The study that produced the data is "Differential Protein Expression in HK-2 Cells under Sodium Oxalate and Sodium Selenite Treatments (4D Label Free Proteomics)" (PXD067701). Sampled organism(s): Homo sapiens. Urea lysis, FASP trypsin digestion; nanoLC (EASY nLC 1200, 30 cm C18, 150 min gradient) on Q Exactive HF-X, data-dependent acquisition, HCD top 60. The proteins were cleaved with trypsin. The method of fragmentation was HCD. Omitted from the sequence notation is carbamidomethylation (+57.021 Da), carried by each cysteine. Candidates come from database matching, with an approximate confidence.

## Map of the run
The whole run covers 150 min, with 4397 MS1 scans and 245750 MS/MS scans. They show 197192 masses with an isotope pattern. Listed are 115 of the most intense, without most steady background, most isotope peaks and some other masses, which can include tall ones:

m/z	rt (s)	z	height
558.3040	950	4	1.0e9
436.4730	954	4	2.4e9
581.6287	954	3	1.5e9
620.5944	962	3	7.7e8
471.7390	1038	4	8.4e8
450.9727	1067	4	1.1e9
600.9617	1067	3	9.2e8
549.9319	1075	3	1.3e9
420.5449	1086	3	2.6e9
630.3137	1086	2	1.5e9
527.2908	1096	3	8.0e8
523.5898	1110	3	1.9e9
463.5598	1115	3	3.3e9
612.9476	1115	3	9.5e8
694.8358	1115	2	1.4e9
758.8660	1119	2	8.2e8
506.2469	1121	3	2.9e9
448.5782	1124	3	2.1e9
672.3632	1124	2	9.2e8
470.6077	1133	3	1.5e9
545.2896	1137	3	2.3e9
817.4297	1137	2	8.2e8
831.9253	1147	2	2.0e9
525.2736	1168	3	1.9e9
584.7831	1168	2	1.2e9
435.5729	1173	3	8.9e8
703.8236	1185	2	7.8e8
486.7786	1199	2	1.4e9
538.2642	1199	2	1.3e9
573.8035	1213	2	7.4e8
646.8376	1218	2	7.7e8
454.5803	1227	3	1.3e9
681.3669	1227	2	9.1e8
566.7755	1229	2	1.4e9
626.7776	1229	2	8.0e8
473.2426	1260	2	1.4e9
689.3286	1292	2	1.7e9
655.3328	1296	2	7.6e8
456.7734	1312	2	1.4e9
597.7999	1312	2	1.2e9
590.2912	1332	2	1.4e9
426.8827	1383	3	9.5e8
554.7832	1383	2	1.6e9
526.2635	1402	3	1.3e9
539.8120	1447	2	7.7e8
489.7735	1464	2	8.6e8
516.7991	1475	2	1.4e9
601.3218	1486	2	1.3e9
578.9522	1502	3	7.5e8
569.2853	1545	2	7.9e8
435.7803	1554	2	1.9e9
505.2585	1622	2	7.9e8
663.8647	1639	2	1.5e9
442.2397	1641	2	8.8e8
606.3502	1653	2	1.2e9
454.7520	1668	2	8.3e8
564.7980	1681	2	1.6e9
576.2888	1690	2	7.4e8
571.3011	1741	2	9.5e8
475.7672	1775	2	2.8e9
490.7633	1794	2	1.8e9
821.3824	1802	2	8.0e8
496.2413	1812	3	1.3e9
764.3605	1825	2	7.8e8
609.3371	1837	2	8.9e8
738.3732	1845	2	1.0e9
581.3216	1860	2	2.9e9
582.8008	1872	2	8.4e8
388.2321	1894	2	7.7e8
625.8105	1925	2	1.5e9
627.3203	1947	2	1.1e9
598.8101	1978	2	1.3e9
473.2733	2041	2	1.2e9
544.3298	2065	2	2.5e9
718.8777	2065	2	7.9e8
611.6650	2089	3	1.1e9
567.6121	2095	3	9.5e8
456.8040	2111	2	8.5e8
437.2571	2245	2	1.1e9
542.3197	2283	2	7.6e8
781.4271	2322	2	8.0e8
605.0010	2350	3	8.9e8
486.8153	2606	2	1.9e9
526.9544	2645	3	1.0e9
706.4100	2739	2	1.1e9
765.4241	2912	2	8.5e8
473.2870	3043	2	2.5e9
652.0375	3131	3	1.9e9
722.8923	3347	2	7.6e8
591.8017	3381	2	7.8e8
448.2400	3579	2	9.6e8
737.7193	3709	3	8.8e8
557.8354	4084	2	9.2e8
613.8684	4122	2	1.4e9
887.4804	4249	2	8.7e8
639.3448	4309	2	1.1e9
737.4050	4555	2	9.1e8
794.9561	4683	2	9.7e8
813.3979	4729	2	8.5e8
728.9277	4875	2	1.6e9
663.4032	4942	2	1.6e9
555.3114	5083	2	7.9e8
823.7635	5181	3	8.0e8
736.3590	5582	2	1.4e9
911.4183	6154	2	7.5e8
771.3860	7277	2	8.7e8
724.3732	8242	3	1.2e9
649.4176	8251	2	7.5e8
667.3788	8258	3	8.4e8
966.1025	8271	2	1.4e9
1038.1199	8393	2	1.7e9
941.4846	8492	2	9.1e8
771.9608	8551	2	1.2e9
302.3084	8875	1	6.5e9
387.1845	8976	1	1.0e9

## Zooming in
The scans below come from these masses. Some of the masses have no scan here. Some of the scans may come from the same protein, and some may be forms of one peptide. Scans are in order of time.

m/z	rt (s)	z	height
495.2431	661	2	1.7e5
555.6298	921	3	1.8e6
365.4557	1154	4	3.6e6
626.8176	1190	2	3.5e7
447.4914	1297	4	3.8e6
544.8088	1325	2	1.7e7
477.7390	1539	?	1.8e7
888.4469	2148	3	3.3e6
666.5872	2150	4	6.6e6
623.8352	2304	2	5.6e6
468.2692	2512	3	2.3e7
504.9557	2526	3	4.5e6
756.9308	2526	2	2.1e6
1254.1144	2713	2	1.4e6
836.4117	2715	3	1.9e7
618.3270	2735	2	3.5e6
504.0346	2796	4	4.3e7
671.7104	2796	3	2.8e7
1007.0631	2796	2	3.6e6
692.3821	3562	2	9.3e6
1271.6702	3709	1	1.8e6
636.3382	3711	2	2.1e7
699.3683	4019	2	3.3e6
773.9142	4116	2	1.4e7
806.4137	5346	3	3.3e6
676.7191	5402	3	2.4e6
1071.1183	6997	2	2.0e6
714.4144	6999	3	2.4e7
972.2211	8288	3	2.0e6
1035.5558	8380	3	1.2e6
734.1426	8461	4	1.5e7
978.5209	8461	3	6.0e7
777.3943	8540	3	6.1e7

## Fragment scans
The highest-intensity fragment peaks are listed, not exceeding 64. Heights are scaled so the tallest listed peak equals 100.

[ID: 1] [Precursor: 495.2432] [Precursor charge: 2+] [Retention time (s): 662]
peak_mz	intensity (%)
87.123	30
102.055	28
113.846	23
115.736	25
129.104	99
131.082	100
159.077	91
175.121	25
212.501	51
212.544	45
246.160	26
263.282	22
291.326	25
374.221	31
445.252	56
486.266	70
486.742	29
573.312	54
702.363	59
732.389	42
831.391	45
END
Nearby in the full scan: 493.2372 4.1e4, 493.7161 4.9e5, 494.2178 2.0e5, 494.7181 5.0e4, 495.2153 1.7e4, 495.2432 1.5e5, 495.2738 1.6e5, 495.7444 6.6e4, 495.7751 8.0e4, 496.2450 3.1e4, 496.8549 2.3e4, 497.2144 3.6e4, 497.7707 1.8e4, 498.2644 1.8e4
Shortlist:
- SAEEQAQAR: confident
Source protein: Plectin (PLEC, Q15149)
What each peak is: {"immonium E": 102.055, "a2": 131.082, "b2": 159.077, "y1": 175.121, "y2": 246.160, "y3": 374.221, "y4": 445.252, "y5": 573.312, "y6": 702.363, "y7": 831.391}

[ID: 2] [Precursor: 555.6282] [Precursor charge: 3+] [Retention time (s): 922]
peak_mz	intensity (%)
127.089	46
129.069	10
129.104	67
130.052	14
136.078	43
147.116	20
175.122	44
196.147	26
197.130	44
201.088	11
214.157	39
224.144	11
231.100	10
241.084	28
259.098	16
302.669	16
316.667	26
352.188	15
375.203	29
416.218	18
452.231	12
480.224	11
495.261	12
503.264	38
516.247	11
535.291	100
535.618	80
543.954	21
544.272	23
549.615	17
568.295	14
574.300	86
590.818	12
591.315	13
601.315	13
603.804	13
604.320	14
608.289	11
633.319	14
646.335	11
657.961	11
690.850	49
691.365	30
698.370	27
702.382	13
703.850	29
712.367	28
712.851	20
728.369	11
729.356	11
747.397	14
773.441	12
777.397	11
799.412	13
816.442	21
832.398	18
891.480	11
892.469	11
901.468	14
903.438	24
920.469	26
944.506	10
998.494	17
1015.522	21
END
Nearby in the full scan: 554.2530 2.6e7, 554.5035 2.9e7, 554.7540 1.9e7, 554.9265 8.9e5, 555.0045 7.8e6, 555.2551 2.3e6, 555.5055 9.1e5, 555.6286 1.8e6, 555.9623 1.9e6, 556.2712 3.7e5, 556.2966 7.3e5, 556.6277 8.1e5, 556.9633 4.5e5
Shortlist: no confident match

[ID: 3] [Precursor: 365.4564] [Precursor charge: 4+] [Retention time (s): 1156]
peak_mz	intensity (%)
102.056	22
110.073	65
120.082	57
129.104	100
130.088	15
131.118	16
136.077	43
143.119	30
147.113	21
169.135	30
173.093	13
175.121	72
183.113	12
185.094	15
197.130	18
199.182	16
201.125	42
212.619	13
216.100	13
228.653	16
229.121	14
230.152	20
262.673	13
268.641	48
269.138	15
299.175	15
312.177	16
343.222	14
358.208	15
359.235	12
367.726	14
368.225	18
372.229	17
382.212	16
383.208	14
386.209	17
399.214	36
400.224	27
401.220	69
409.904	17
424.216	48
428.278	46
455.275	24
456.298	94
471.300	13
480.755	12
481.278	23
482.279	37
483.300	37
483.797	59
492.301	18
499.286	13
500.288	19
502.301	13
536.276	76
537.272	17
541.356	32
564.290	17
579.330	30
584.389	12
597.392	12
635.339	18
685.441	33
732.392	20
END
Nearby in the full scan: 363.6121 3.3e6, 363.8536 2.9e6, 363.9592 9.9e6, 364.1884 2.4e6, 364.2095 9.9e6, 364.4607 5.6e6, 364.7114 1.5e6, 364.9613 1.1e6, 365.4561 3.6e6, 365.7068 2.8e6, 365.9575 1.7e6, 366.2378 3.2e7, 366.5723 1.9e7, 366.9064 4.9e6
Shortlist:
- IATGGVIDPVHSHR: confident
Source protein: Plectin (PLEC, Q15149) (or a close relative)
What each peak is: {"immonium H": 110.073, "y1": 175.121, "int TGG": 216.100, "y4 2+": 268.641, "y2": 312.177, "a5": 372.229, "b5-H2O": 382.212, "y3": 399.214, "b5": 400.224, "y7 2+": 424.216, "a6": 471.300, "y8 2+": 480.755, "b6-H2O": 481.278, "b6": 499.286, "y4": 536.276, "y5": 635.339, "y6": 732.392}

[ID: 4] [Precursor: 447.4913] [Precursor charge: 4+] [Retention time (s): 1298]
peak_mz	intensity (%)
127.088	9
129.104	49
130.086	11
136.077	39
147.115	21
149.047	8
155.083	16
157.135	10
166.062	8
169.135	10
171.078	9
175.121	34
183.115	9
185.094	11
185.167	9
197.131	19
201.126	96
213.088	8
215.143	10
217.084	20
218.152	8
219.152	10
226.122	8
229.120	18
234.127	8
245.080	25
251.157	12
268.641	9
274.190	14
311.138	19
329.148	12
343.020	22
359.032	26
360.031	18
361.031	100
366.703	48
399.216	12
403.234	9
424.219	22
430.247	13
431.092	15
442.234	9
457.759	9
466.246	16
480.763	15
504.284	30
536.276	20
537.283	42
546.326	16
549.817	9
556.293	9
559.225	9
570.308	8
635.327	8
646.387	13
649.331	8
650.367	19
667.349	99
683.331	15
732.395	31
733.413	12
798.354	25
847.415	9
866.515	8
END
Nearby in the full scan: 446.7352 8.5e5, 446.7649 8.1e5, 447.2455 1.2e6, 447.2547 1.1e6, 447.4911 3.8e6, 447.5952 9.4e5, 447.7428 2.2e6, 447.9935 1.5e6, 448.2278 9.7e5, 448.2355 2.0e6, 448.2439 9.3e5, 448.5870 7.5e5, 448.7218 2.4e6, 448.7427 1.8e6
Compared with scan 3, the neutral mass is about 328.14 Da heavier. Shared peaks include scan 3's y1, y3, y4, y4 2+, y6, y7 2+ and y8 2+.
Shortlist:
- EAQIATGGVIDPVHSHR: confident
Source protein: Plectin (PLEC, Q15149) (or a close relative)
What each peak is: {"y1": 175.121, "y4 2+": 268.641, "b3-H2O": 311.138, "b3": 329.148, "y6 2+": 366.703, "y3": 399.216, "y7 2+": 424.219, "b4": 442.234, "y8 2+": 480.763, "y4": 536.276, "y6": 732.395, "y7": 847.415}

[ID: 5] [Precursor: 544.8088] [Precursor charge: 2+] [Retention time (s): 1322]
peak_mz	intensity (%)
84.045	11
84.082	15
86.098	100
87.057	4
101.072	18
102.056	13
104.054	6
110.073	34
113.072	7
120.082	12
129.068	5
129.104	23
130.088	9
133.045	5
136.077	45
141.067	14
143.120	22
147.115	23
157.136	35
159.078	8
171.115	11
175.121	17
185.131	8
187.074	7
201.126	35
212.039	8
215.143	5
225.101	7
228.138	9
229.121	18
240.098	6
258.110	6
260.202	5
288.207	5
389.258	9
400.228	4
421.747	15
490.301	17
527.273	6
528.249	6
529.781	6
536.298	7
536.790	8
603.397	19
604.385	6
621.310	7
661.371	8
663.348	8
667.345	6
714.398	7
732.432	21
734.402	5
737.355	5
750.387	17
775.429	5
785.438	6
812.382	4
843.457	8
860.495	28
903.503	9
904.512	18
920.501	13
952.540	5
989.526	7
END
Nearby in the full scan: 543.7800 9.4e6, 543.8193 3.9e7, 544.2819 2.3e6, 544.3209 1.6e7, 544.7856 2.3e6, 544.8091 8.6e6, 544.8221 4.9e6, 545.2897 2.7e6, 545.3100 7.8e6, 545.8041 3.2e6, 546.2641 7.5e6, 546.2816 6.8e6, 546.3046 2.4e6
Shortlist:
- VEQELTTLR: confident
Source protein: Plectin (PLEC, Q15149)
What each peak is: {"immonium E-H2O": 84.045, "immonium L/I": 86.098, "immonium Q": 101.072, "immonium E": 102.056, "y1": 175.121, "a2": 201.126, "b2": 229.121, "y2": 288.207, "y3": 389.258, "y7-H2O 2+": 421.747, "y4": 490.301, "prec-NH3 2+": 536.298, "y5": 603.397, "y6": 732.432, "y7-NH3": 843.457, "y7": 860.495, "y8": 989.526}

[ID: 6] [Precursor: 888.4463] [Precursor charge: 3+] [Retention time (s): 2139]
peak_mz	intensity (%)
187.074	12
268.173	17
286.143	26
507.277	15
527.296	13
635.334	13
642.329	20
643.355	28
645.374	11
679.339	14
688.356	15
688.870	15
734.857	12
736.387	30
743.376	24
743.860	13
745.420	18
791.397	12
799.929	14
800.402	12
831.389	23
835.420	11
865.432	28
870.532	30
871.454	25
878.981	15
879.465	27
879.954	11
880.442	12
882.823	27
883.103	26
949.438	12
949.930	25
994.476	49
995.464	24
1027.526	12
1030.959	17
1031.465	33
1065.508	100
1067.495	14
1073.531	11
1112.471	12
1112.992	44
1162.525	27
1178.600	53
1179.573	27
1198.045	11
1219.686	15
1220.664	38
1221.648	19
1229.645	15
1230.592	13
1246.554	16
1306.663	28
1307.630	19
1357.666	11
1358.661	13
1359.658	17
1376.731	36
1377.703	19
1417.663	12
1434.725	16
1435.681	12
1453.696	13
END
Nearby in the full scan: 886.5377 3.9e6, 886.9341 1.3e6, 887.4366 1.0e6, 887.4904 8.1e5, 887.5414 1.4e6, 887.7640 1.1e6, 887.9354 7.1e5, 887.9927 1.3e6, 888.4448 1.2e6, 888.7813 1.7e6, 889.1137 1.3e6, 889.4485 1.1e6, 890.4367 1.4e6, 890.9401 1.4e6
Shortlist:
- RLQEDKEQMAQQLAEETQGFQR: confident
Source protein: Plectin (PLEC, Q15149)
What each peak is: {"y4": 507.277, "b4": 527.296, "y5": 635.334, "b5": 642.329, "b11 2+": 679.339, "b12-NH3 2+": 734.857, "y6": 736.387, "b12 2+": 743.376, "b13-NH3 2+": 791.397, "b14 2+": 835.420, "y7": 865.432, "y8": 994.476, "b8": 1027.526, "y9": 1065.508, "y10": 1178.600, "y11": 1306.663, "b11": 1357.666, "b11 isotope": 1358.661, "b11 2nd isotope": 1359.658, "y12-NH3": 1417.663, "y12": 1434.725}

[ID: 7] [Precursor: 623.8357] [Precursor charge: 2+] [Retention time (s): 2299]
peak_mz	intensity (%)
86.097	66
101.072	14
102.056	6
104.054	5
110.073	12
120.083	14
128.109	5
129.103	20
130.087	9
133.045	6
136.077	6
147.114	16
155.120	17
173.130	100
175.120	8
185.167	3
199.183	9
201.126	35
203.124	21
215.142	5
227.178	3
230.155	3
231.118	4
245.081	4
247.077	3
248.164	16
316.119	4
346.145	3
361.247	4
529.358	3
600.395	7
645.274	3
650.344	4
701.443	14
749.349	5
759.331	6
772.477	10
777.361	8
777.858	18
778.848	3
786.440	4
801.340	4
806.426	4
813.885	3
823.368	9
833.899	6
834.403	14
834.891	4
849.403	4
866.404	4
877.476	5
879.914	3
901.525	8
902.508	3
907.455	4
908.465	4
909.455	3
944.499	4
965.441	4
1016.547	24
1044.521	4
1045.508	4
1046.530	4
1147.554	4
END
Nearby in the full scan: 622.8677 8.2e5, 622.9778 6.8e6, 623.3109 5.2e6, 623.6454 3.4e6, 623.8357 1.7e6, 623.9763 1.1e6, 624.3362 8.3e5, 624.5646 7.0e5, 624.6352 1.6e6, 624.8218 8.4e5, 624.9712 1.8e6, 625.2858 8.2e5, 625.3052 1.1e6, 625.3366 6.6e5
Shortlist:
- VMDEATALQLR: probable
Source protein: Plectin (PLEC, Q15149)
What each peak is: {"immonium L/I": 86.097, "immonium Q": 101.072, "immonium E": 102.056, "immonium M": 104.054, "y1": 175.120, "a2": 203.124, "b2": 231.118, "int DEA": 316.119, "b3": 346.145, "y4": 529.358, "y5": 600.395, "y6": 701.443, "y7": 772.477, "y8": 901.525, "y9": 1016.547}

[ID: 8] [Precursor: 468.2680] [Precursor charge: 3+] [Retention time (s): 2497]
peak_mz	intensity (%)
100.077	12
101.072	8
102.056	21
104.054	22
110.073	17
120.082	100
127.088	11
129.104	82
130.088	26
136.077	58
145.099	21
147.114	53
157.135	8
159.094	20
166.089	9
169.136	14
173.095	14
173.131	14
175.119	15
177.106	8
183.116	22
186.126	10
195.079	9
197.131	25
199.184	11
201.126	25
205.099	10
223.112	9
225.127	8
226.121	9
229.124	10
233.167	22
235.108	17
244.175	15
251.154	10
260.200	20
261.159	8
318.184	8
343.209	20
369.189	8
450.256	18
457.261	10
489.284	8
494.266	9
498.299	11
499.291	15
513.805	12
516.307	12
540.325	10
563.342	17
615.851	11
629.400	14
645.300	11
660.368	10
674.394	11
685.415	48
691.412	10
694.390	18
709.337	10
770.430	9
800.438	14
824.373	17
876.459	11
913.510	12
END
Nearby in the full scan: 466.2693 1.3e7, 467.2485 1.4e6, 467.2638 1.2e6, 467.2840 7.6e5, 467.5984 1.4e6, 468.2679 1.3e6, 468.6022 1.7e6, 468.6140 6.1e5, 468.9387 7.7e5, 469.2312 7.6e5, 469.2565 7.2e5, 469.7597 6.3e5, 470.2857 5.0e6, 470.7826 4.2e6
Shortlist:
- ATGFLLDPVKGER: probable
Source protein: Plectin (PLEC, Q15149)
What each peak is: {"immonium E": 102.056, "immonium F": 120.082, "a2": 145.099, "b2": 173.095, "y1": 175.119, "int GFL": 318.184, "y6 2+": 343.209, "y8 2+": 457.261, "y4": 489.284, "y9 2+": 513.805, "y11 2+": 615.851, "y6": 685.415, "y7": 800.438, "y8": 913.510}

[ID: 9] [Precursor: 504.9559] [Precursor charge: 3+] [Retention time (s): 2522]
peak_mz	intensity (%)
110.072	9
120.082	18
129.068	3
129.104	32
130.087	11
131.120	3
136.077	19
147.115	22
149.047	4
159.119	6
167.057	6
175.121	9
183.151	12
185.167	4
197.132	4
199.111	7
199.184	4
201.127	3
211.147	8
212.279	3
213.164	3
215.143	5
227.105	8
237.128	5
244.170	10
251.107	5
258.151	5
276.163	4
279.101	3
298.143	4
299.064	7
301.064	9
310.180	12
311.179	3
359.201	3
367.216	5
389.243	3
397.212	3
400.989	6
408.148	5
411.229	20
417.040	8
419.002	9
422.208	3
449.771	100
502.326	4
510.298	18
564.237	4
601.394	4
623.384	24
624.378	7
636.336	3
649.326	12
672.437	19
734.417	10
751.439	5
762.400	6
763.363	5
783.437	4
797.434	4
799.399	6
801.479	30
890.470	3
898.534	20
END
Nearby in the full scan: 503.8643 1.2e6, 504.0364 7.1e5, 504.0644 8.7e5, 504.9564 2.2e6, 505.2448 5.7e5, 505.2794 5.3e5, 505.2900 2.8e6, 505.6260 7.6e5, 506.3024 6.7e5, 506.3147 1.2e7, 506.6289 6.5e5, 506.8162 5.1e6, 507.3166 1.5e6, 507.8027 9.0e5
Shortlist:
- IKDYELQLVTYK: confident
Source protein: Plectin (PLEC, Q15149)
What each peak is: {"y1-H2O": 129.104, "y1-NH3": 130.087, "immonium Y": 136.077, "y1": 147.115, "y2": 310.180, "y6-H2O 2+": 367.216, "int DYE": 408.148, "y3": 411.229, "y4": 510.298, "y5": 623.384, "y10 2+": 636.336, "b5": 649.326, "y6-NH3": 734.417, "y6": 751.439, "b7": 890.470}

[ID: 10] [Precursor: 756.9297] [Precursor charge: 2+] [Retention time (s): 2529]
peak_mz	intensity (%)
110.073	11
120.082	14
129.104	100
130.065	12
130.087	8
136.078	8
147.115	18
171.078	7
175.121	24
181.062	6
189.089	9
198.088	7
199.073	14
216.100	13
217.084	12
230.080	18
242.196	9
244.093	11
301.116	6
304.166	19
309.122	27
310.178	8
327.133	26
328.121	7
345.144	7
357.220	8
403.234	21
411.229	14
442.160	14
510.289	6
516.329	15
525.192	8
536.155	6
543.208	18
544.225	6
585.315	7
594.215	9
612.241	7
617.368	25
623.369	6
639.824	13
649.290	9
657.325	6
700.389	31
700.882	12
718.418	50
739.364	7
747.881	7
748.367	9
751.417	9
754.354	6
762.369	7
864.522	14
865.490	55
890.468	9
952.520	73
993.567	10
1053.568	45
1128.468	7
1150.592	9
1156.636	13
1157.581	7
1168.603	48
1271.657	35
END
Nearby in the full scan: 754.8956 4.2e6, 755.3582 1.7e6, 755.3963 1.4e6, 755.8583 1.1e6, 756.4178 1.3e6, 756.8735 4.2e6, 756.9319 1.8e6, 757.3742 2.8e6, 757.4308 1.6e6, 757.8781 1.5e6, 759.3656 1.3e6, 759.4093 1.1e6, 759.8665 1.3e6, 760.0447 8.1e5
The same neutral mass as scan 9, at another charge and at about the same time. The peaks in common include scan 9's b7, y1, y2, y3, y4 and y5.
Shortlist:
- IKDYELQLVTYK: confident
Source protein: Plectin (PLEC, Q15149)
What each peak is: {"y1-H2O": 129.104, "y1-NH3": 130.087, "immonium Y": 136.078, "y1": 147.115, "y2": 310.178, "b3": 357.220, "y3": 411.229, "y4": 510.289, "y5": 623.369, "y11 2+": 700.389, "y7": 864.522, "b7": 890.468, "y8": 993.567, "y9": 1156.636, "y10": 1271.657}

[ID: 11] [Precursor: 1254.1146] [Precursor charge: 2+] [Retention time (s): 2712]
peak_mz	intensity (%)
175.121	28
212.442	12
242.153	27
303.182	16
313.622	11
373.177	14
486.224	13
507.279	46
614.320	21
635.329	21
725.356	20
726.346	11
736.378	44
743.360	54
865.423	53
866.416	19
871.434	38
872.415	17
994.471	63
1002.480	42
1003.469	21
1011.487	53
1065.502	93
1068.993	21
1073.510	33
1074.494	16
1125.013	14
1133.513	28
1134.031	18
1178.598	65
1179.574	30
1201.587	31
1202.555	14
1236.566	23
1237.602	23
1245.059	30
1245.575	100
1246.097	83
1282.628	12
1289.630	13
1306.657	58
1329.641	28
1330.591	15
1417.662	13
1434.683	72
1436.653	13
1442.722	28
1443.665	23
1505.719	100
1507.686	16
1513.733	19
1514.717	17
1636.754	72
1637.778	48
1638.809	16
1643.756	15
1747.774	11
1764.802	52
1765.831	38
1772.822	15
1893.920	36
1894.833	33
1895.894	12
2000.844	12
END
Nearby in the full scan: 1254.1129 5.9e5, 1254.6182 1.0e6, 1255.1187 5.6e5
Against scan 6, the neutral mass is about 156.10 Da lighter. Recurring here: scan 6's y4, y5, y6, y7, y8, y9, y10 and y11. Shifted by that mass: that scan's b5 to 486.224 (b4 here), b8 to 871.434 (b7 here).
Shortlist:
- LQEDKEQMAQQLAEETQGFQR: confident
Source protein: Plectin (PLEC, Q15149)
What each peak is: {"y1": 175.121, "b2": 242.153, "y2": 303.182, "int EDK": 373.177, "b4": 486.224, "y4": 507.279, "b5": 614.320, "y5": 635.329, "b6-H2O": 725.356, "b6-NH3": 726.346, "y6": 736.378, "b6": 743.360, "y7": 865.423, "b7": 871.434, "y8": 994.471, "y17-H2O 2+": 1002.480, "y17 2+": 1011.487, "y9": 1065.502, "y18 2+": 1068.993, "b9": 1073.510, "y19-NH3 2+": 1125.013, "y19 2+": 1133.513, "y10": 1178.598, "prec-NH3 2+": 1245.575, "y11-NH3": 1289.630, "y11": 1306.657, "b11": 1329.641, "y12-NH3": 1417.662, "y12": 1434.683, "b12": 1442.722, "y13": 1505.719, "b13": 1513.733, "y14": 1636.754, "y15-NH3": 1747.774, "y15": 1764.802, "y16": 1893.920}

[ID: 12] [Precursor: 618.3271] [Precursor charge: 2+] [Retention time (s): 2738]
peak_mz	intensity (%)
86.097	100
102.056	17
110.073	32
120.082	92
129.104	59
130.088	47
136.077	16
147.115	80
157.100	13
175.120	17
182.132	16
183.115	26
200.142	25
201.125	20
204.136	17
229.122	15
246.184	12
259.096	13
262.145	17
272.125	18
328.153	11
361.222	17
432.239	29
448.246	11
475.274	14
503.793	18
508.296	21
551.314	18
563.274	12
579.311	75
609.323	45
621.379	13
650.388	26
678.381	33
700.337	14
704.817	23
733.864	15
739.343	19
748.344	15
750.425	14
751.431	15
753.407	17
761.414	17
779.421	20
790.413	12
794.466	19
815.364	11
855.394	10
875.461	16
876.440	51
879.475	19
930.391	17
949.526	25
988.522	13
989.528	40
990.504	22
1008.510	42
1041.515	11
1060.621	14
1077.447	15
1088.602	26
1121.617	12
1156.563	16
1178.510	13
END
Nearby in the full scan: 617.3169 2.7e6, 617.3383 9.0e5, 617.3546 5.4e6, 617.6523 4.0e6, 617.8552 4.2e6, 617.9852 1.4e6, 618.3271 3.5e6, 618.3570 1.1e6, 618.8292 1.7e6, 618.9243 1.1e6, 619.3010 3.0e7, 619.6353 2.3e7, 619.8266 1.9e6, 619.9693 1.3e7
Shortlist:
- QVEEELFSVR: probable
Source protein: Plectin (PLEC, Q15149)
What each peak is: {"immonium L/I": 86.097, "immonium E": 102.056, "immonium F": 120.082, "y1": 175.120, "a2": 200.142, "y3": 361.222, "y4": 508.296, "prec-H2O 2+": 609.323, "y5": 621.379, "y6": 750.425, "y7": 879.475, "y8-H2O": 990.504, "y8": 1008.510}

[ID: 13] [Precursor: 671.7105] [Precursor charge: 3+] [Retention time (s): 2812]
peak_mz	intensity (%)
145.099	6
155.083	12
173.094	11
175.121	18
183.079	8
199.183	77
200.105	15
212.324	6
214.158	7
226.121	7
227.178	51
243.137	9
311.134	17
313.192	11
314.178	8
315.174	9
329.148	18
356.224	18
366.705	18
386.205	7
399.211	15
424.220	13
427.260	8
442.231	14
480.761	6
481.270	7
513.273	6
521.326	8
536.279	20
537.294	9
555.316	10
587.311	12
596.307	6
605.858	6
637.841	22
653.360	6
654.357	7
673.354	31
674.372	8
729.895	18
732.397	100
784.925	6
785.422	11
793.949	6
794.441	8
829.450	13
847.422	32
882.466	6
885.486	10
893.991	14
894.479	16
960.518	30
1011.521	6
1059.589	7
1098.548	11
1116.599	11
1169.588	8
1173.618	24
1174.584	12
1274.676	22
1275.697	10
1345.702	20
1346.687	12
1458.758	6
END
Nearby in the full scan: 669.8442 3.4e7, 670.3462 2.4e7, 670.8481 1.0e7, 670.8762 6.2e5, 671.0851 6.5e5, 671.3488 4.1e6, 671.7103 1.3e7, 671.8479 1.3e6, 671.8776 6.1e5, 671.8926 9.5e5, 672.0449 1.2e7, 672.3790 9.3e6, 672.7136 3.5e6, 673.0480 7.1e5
Relative to scan 4, the neutral mass is about 226.17 Da heavier. Shared peaks include that scan's y1, y3, y4, y6, y6 2+, y7, y7 2+ and y8 2+. Shifted by that mass: scan 4's b3 to 555.316 (b5 here).
Shortlist:
- LLEAQIATGGVIDPVHSHR: confident
Source protein: Plectin (PLEC, Q15149) (or a close relative)
What each peak is: {"int AT-CO": 145.099, "int AT-H2O": 155.083, "int AT": 173.094, "y1": 175.121, "a2": 199.183, "y3 2+": 200.105, "b2": 227.178, "int LE": 243.137, "int AQI": 313.192, "int EAQ": 329.148, "b3": 356.224, "y6 2+": 366.705, "y3": 399.211, "y7 2+": 424.220, "b4": 427.260, "int LEAQ": 442.231, "y8 2+": 480.761, "y4": 536.279, "b5-H2O": 537.294, "b5": 555.316, "y11 2+": 587.311, "y12 2+": 637.841, "y13 2+": 673.354, "y14 2+": 729.895, "y6": 732.397, "y15-H2O 2+": 784.925, "y15-NH3 2+": 785.422, "y16 2+": 829.450, "y7": 847.422, "y8": 960.518, "y9": 1059.589, "y10": 1116.599, "y11": 1173.618, "y12": 1274.676, "y13": 1345.702, "y14": 1458.758}

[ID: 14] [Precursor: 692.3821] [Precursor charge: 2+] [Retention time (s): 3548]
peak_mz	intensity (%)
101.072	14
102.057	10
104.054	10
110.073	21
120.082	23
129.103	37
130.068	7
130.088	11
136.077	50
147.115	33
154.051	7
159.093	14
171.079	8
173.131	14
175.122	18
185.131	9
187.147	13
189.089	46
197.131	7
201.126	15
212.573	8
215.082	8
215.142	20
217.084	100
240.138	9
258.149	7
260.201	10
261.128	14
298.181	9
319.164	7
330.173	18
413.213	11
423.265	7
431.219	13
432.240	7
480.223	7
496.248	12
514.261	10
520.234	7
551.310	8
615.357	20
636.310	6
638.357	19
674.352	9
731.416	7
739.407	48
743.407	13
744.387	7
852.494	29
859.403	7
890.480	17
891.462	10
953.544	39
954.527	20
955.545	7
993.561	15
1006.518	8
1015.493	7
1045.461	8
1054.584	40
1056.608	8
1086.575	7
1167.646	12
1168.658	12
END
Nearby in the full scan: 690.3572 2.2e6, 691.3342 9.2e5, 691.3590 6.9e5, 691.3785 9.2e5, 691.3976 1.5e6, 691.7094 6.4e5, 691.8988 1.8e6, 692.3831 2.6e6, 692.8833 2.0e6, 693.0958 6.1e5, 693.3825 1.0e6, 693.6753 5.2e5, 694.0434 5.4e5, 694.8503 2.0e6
Shortlist:
- SELTTLTSQYIK: confident
Source protein: Plectin (PLEC, Q15149)
What each peak is: {"immonium Q": 101.072, "immonium E": 102.057, "y1-H2O": 129.103, "y1-NH3": 130.088, "immonium Y": 136.077, "y1": 147.115, "int LT-CO": 187.147, "a2": 189.089, "int LT-H2O": 197.131, "int LT": 215.142, "b2": 217.084, "y2": 260.201, "b3": 330.173, "b4-H2O": 413.213, "y3": 423.265, "b4": 431.219, "b5-H2O": 514.261, "y5": 638.357, "y6": 739.407, "y7": 852.494, "y8": 953.544, "y9": 1054.584}

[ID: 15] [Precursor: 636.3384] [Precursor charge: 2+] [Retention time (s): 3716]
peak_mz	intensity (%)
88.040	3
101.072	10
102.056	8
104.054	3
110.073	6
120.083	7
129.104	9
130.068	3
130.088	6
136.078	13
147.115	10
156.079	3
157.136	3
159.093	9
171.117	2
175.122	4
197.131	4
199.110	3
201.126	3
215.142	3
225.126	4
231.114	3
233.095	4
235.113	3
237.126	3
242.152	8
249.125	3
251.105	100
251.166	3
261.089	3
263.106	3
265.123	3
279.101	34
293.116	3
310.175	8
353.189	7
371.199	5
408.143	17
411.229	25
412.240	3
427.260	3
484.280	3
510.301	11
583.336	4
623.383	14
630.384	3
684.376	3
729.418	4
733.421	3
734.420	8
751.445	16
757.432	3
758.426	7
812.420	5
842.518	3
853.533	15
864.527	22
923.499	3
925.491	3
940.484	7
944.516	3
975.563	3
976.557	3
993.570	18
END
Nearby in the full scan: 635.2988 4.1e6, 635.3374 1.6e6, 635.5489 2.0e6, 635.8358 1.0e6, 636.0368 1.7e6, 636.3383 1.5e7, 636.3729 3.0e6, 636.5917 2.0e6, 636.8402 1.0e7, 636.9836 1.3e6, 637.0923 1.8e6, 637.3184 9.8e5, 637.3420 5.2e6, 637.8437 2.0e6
Relative to scan 10, this peptide measures about 241.18 Da lighter. Shared peaks include scan 10's y1, y2, y3, y4, y5, y7 and y8.
Shortlist:
- DYELQLVTYK: confident
Source protein: Plectin (PLEC, Q15149)
What each peak is: {"a1": 88.040, "immonium Q": 101.072, "immonium E": 102.056, "y1-H2O": 129.104, "y1-NH3": 130.088, "immonium Y": 136.078, "y1": 147.115, "int VT": 201.126, "int TY-CO": 237.126, "int LQ": 242.152, "a2": 251.105, "b2-H2O": 261.089, "int TY": 265.123, "b2": 279.101, "int YE": 293.116, "y2": 310.175, "int ELQ": 371.199, "b3": 408.143, "y3": 411.229, "int ELQL": 484.280, "y4": 510.301, "y5": 623.383, "y6-H2O": 733.421, "y6-NH3": 734.420, "y6": 751.445, "y7": 864.527, "y8-H2O": 975.563, "y8-NH3": 976.557, "y8": 993.570}

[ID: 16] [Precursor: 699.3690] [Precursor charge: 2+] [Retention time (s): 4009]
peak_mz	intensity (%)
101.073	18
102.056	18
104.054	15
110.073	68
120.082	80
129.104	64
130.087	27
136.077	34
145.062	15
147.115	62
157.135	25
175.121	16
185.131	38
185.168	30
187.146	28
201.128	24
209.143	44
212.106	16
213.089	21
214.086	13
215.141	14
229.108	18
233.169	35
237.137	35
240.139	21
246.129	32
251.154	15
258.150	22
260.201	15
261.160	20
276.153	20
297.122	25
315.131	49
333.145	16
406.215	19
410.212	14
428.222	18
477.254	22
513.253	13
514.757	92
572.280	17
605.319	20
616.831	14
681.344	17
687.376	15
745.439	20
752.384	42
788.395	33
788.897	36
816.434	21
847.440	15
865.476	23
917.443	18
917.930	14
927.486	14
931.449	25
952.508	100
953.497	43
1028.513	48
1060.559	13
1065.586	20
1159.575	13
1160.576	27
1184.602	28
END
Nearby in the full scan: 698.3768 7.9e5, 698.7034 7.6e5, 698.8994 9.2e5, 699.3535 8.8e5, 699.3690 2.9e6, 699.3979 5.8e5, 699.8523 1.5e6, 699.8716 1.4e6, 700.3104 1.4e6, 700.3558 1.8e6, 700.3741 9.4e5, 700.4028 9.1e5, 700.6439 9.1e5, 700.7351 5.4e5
Shortlist:
- SGSTISLFQAMQK: confident
Source protein: Plectin (PLEC, Q15149)
What each peak is: {"immonium Q": 101.073, "immonium M": 104.054, "immonium F": 120.082, "y1-H2O": 129.104, "y1-NH3": 130.087, "b2": 145.062, "y1": 147.115, "b3-H2O": 214.086, "y2-NH3": 258.150, "b4-H2O": 315.131, "b4": 333.145, "y3": 406.215, "b5-H2O": 428.222, "y4": 477.254, "y5": 605.319, "y6": 752.384, "y7": 865.476, "y8": 952.508, "y9": 1065.586}

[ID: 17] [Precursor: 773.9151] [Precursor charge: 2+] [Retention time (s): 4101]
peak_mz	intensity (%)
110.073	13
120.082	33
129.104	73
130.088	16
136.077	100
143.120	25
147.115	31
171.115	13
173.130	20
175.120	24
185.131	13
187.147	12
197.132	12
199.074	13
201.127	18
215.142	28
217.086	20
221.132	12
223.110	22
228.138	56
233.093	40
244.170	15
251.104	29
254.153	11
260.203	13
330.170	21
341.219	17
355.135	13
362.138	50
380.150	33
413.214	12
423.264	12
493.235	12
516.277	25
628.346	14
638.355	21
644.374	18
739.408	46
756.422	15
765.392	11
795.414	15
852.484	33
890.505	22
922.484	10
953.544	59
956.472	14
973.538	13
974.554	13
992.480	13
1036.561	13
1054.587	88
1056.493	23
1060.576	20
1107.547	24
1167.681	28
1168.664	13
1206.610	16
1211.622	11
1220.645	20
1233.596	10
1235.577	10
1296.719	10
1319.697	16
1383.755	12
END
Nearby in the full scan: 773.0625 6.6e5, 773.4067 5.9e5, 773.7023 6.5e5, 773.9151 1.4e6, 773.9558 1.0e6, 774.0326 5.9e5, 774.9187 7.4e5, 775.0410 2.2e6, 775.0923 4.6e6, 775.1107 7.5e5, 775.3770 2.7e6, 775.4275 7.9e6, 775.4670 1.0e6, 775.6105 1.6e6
Against scan 14, this peptide measures about 163.07 Da heavier. The peaks in common include scan 14's y1, y2, y3, y5, y6, y7, y8 and y9. Shifted by that mass: that scan's b2 to 380.150 (b3 here), b3 to 493.235 (b4 here).
Shortlist:
- YSELTTLTSQYIK: confident
Source protein: Plectin (PLEC, Q15149)
What each peak is: {"y1-H2O": 129.104, "y1-NH3": 130.088, "immonium Y": 136.077, "y1": 147.115, "int LT-CO": 187.147, "int LT-H2O": 197.132, "int SE-H2O": 199.074, "int LT": 215.142, "int SE": 217.086, "a2": 223.110, "b2-H2O": 233.093, "b2": 251.104, "y2": 260.203, "int SEL": 330.170, "b3-H2O": 362.138, "b3": 380.150, "y3": 423.264, "b4": 493.235, "y5": 638.355, "y6": 739.408, "prec-NH3 2+": 765.392, "y7": 852.484, "y8": 953.544, "y9": 1054.587, "b10-NH3": 1107.547, "y10": 1167.681, "y11": 1296.719, "y12": 1383.755}

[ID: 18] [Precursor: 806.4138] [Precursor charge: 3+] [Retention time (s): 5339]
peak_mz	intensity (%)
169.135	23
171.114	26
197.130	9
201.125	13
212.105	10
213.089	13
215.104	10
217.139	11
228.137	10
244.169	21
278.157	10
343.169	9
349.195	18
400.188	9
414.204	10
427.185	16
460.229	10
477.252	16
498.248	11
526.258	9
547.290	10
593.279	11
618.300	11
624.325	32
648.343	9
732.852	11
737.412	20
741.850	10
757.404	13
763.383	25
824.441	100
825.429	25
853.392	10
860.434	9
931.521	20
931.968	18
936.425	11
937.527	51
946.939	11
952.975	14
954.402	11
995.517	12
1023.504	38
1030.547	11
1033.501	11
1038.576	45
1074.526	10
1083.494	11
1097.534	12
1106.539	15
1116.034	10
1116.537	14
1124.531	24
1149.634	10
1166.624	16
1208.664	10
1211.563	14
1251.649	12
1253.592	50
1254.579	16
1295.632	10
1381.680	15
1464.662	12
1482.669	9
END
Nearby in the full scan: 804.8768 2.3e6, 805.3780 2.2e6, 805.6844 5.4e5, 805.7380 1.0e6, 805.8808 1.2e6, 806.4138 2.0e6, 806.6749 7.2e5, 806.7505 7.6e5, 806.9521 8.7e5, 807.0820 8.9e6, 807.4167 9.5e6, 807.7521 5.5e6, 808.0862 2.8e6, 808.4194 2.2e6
Shortlist: unidentified

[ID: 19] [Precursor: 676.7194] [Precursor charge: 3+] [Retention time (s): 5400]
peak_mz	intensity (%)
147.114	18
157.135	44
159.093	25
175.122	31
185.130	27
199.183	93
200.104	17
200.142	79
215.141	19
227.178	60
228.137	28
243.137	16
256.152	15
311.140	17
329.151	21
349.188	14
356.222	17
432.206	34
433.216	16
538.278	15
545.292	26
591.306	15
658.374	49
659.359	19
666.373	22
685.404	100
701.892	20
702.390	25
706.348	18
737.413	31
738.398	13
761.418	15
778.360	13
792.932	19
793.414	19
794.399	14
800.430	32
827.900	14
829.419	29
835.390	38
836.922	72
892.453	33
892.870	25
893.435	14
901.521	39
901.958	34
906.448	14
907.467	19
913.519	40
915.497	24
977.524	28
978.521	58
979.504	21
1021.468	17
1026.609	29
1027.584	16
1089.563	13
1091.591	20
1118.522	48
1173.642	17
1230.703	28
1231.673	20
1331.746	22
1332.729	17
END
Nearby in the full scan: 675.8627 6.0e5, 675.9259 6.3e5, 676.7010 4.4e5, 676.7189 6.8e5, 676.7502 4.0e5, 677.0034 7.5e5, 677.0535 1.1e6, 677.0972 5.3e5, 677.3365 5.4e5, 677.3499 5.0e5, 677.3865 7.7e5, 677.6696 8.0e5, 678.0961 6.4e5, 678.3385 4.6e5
Relative to scan 8, the neutral mass is about 625.35 Da heavier. Shared peaks include scan 8's y1, y6, y7 and y8.
Shortlist:
- LLEAQAATGFLLDPVKGER: confident
Source protein: Plectin (PLEC, Q15149)
What each peak is: {"y1": 175.122, "a2": 199.183, "b2": 227.178, "int EAQ-H2O": 311.140, "int EAQ": 329.151, "b3": 356.222, "y12 2+": 666.373, "y6": 685.404, "y13 2+": 701.892, "y13 2+ isotope": 702.390, "y14 2+": 737.413, "y15-NH3 2+": 792.932, "y7": 800.430, "y8": 913.519, "y9": 1026.609, "y11": 1230.703, "y12": 1331.746}

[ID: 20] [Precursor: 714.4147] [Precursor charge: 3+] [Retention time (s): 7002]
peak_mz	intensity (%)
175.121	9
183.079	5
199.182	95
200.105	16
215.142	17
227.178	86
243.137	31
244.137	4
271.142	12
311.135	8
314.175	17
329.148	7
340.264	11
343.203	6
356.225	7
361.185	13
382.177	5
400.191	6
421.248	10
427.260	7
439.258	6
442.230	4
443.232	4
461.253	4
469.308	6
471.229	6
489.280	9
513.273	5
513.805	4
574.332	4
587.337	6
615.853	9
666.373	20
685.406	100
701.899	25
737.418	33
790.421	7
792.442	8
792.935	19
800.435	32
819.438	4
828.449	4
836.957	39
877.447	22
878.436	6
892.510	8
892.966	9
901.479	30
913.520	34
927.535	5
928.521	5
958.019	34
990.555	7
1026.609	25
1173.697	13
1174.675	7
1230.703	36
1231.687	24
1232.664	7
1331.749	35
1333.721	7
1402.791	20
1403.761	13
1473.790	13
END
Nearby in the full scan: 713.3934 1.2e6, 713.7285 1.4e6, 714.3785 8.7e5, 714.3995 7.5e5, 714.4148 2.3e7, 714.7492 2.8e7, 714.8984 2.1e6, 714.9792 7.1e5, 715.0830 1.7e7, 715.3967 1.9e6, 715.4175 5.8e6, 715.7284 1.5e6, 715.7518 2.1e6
Against scan 19, the neutral mass is about 113.09 Da heavier. Recurring here: scan 19's y7, y8, y9, y11, y12, y12 2+, y13 2+ and y14 2+. Moved by the same mass: scan 19's b3 to 469.308 (b4 here).
Shortlist:
- LLLEAQAATGFLLDPVKGER: confident
Source protein: Plectin (PLEC, Q15149)
What each peak is: {"y1": 175.121, "a2": 199.182, "int AQ": 200.105, "int LE-CO": 215.142, "b2": 227.178, "int LE": 243.137, "int AQA": 271.142, "int LEA": 314.175, "int EAQ": 329.148, "b3": 340.264, "y6 2+": 343.203, "int LLE": 356.225, "y3": 361.185, "int LLEA": 427.260, "int LLDP": 439.258, "b4": 469.308, "y4": 489.280, "y9 2+": 513.805, "y10 2+": 587.337, "y11 2+": 615.853, "y12 2+": 666.373, "y6": 685.406, "y13 2+": 701.899, "y14 2+": 737.418, "y15-H2O 2+": 792.442, "y15-NH3 2+": 792.935, "y7": 800.435, "y16-NH3 2+": 828.449, "y16 2+": 836.957, "y17-NH3 2+": 892.966, "y17 2+": 901.479, "y8": 913.520, "y18 2+": 958.019, "y9": 1026.609, "y10": 1173.697, "y11": 1230.703, "y12": 1331.749, "y13": 1402.791, "y14": 1473.790}

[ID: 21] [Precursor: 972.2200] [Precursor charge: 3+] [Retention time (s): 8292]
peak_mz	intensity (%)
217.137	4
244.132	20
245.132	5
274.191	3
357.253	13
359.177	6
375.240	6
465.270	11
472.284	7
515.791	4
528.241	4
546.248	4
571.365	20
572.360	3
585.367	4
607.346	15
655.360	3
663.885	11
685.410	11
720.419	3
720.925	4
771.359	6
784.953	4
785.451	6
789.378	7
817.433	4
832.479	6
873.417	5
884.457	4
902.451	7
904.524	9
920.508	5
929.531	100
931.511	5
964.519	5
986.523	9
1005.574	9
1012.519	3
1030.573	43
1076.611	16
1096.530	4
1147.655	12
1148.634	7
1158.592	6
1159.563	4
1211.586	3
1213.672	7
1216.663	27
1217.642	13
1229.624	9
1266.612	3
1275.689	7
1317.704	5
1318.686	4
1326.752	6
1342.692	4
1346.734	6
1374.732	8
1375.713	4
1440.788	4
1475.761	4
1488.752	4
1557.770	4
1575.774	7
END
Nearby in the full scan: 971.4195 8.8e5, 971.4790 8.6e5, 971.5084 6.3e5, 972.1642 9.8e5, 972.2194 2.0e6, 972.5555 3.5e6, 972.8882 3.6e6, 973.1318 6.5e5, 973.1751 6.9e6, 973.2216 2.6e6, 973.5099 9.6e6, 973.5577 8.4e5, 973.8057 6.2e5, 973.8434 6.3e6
Shortlist:
- K[+43.0058]GIIRPGTAFELLEAQAATGYVIDPIK: possible
Source protein: Plectin (PLEC, Q15149), if the peptide is right
What each peak is: {"int AAT": 244.132, "y3": 357.253, "y4": 472.284, "y5": 585.367, "b11 2+": 607.346, "b12-NH3 2+": 655.360, "b12 2+": 663.885, "b13 2+": 720.419, "b13 2+ isotope": 720.925, "b14 2+": 784.953, "b14 2+ isotope": 785.451, "y8": 904.524, "y9": 1005.574, "y10": 1076.611, "y11": 1147.655, "b11": 1213.672, "y12": 1275.689, "b12": 1326.752, "y13": 1346.734, "y14": 1475.761}

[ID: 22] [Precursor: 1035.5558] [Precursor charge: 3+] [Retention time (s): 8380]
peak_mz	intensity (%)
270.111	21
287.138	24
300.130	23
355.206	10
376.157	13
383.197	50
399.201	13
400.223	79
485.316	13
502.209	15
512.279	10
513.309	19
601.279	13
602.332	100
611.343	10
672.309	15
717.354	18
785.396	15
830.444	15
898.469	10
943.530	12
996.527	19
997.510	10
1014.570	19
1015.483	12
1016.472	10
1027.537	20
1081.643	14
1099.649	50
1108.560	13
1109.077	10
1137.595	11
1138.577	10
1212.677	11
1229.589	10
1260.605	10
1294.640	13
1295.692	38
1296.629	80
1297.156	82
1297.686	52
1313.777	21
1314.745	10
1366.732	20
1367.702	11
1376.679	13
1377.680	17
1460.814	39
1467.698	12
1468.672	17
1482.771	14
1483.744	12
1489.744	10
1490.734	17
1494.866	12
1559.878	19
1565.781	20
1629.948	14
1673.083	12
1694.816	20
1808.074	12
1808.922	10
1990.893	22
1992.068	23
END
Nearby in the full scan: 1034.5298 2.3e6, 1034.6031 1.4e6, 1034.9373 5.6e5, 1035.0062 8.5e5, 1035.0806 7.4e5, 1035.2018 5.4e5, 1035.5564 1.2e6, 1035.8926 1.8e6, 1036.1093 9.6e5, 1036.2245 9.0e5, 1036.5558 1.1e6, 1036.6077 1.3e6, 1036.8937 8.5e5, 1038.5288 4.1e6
Shortlist:
- K[+43.0058]DLLPSDMAVALLEAQAGTGHIIDPATSAR: possible
Source protein: Plectin (PLEC, Q15149), if the peptide is right
What each peak is: {"b2-NH3": 270.111, "b2": 287.138, "b3-NH3": 383.197, "b3": 400.223, "a4": 485.316, "b4": 513.309, "y6": 602.332, "y7": 717.354, "y8": 830.444, "y9": 943.530, "y20 2+": 996.527, "y11": 1137.595, "y23-NH3 2+": 1138.577, "y13": 1295.692, "b12": 1297.686, "y14": 1366.732, "y16": 1565.781, "y17": 1694.816, "y20": 1992.068}

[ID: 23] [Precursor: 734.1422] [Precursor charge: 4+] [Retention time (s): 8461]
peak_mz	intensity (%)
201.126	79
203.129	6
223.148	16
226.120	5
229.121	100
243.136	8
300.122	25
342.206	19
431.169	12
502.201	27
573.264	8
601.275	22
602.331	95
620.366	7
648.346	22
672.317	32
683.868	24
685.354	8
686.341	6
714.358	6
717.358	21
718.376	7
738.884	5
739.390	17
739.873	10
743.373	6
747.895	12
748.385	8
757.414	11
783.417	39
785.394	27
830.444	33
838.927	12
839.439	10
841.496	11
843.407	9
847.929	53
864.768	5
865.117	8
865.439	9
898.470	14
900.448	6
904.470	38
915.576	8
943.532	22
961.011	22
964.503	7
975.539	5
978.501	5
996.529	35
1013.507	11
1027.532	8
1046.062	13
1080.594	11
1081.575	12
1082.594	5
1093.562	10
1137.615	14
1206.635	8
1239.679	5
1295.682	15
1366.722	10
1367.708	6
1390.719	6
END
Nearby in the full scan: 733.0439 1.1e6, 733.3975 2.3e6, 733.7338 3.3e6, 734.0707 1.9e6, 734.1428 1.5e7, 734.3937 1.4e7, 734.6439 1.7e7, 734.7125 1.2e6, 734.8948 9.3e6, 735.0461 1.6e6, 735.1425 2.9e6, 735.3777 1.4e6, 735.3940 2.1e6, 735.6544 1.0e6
Shortlist:
- DLLPSDMAVALLEAQAGTGHIIDPATSAR: confident
Source protein: Plectin (PLEC, Q15149)
What each peak is: {"a2": 201.126, "b2": 229.121, "int LE": 243.136, "int PSD": 300.122, "b3": 342.206, "int PSDMA": 502.201, "int PSDMAV": 601.275, "y6": 602.331, "y13 2+": 648.346, "y14 2+": 683.868, "y7": 717.358, "y15-H2O 2+": 738.884, "y15-NH3 2+": 739.390, "y15 2+": 747.895, "y16 2+": 783.417, "y8": 830.444, "y17-H2O 2+": 838.927, "b8": 843.407, "y17 2+": 847.929, "y18 2+": 904.470, "y9": 943.532, "y19 2+": 961.011, "y20 2+": 996.529, "b10": 1013.507, "y21 2+": 1046.062, "y10": 1080.594, "y11": 1137.615, "b24-NH3 2+": 1206.635, "b12": 1239.679, "y13": 1295.682, "y14": 1366.722}

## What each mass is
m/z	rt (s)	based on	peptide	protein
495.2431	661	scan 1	SAEEQAQAR	PLEC
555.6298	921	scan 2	not assigned	-
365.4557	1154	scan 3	IATGGVIDPVHSHR	PLEC (or a close relative)
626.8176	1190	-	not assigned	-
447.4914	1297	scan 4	EAQIATGGVIDPVHSHR	PLEC (or a close relative)
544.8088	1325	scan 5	VEQELTTLR	PLEC
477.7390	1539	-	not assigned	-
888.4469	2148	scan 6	RLQEDKEQMAQQLAEETQGFQR	PLEC
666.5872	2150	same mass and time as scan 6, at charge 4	RLQEDKEQMAQQLAEETQGFQR	PLEC
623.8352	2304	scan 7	VMDEATALQLR	PLEC
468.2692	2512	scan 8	ATGFLLDPVKGER	PLEC
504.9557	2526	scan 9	IKDYELQLVTYK	PLEC
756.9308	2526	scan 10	IKDYELQLVTYK	PLEC
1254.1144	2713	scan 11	LQEDKEQMAQQLAEETQGFQR	PLEC
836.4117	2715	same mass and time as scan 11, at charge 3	LQEDKEQMAQQLAEETQGFQR	PLEC
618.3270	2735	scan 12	QVEEELFSVR	PLEC
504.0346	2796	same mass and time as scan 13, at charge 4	LLEAQIATGGVIDPVHSHR	PLEC (or a close relative)
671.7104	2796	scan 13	LLEAQIATGGVIDPVHSHR	PLEC (or a close relative)
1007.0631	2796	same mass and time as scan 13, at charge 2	LLEAQIATGGVIDPVHSHR	PLEC (or a close relative)
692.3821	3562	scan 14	SELTTLTSQYIK	PLEC
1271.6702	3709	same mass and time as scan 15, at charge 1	DYELQLVTYK	PLEC
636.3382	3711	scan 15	DYELQLVTYK	PLEC
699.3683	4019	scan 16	SGSTISLFQAMQK	PLEC
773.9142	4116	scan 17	YSELTTLTSQYIK	PLEC
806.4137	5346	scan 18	not assigned	-
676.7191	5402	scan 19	LLEAQAATGFLLDPVKGER	PLEC
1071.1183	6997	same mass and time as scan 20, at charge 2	LLLEAQAATGFLLDPVKGER	PLEC
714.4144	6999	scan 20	LLLEAQAATGFLLDPVKGER	PLEC
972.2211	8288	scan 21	K[+43.0058]GIIRPGTAFELLEAQAATGYVIDPIK (only a guess)	PLEC, if the peptide is right
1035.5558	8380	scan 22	K[+43.0058]DLLPSDMAVALLEAQAGTGHIIDPATSAR (only a guess)	PLEC, if the peptide is right
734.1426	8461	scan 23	DLLPSDMAVALLEAQAGTGHIIDPATSAR	PLEC
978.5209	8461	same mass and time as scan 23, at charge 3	DLLPSDMAVALLEAQAGTGHIIDPATSAR	PLEC
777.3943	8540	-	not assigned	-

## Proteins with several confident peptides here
- Scans 1, 3, 4, 5, 6, 7, 8, 9, 10, 11, 12, 13, 14, 15, 16, 17, 19, 20 and 23: 18 peptides of Plectin (PLEC, Q15149). These scans cover residues 1416-1427, 1460-1472, 2257-2265, 2321-2329, 2362-2371, 2482-2503, 2942-2960, 3184-3212, 3578-3590, 3859-3878 and 4039-4049 of its 4684 residues. 3 of the peptides could also come from a close relative. Scans 21 and 22 may belong here too.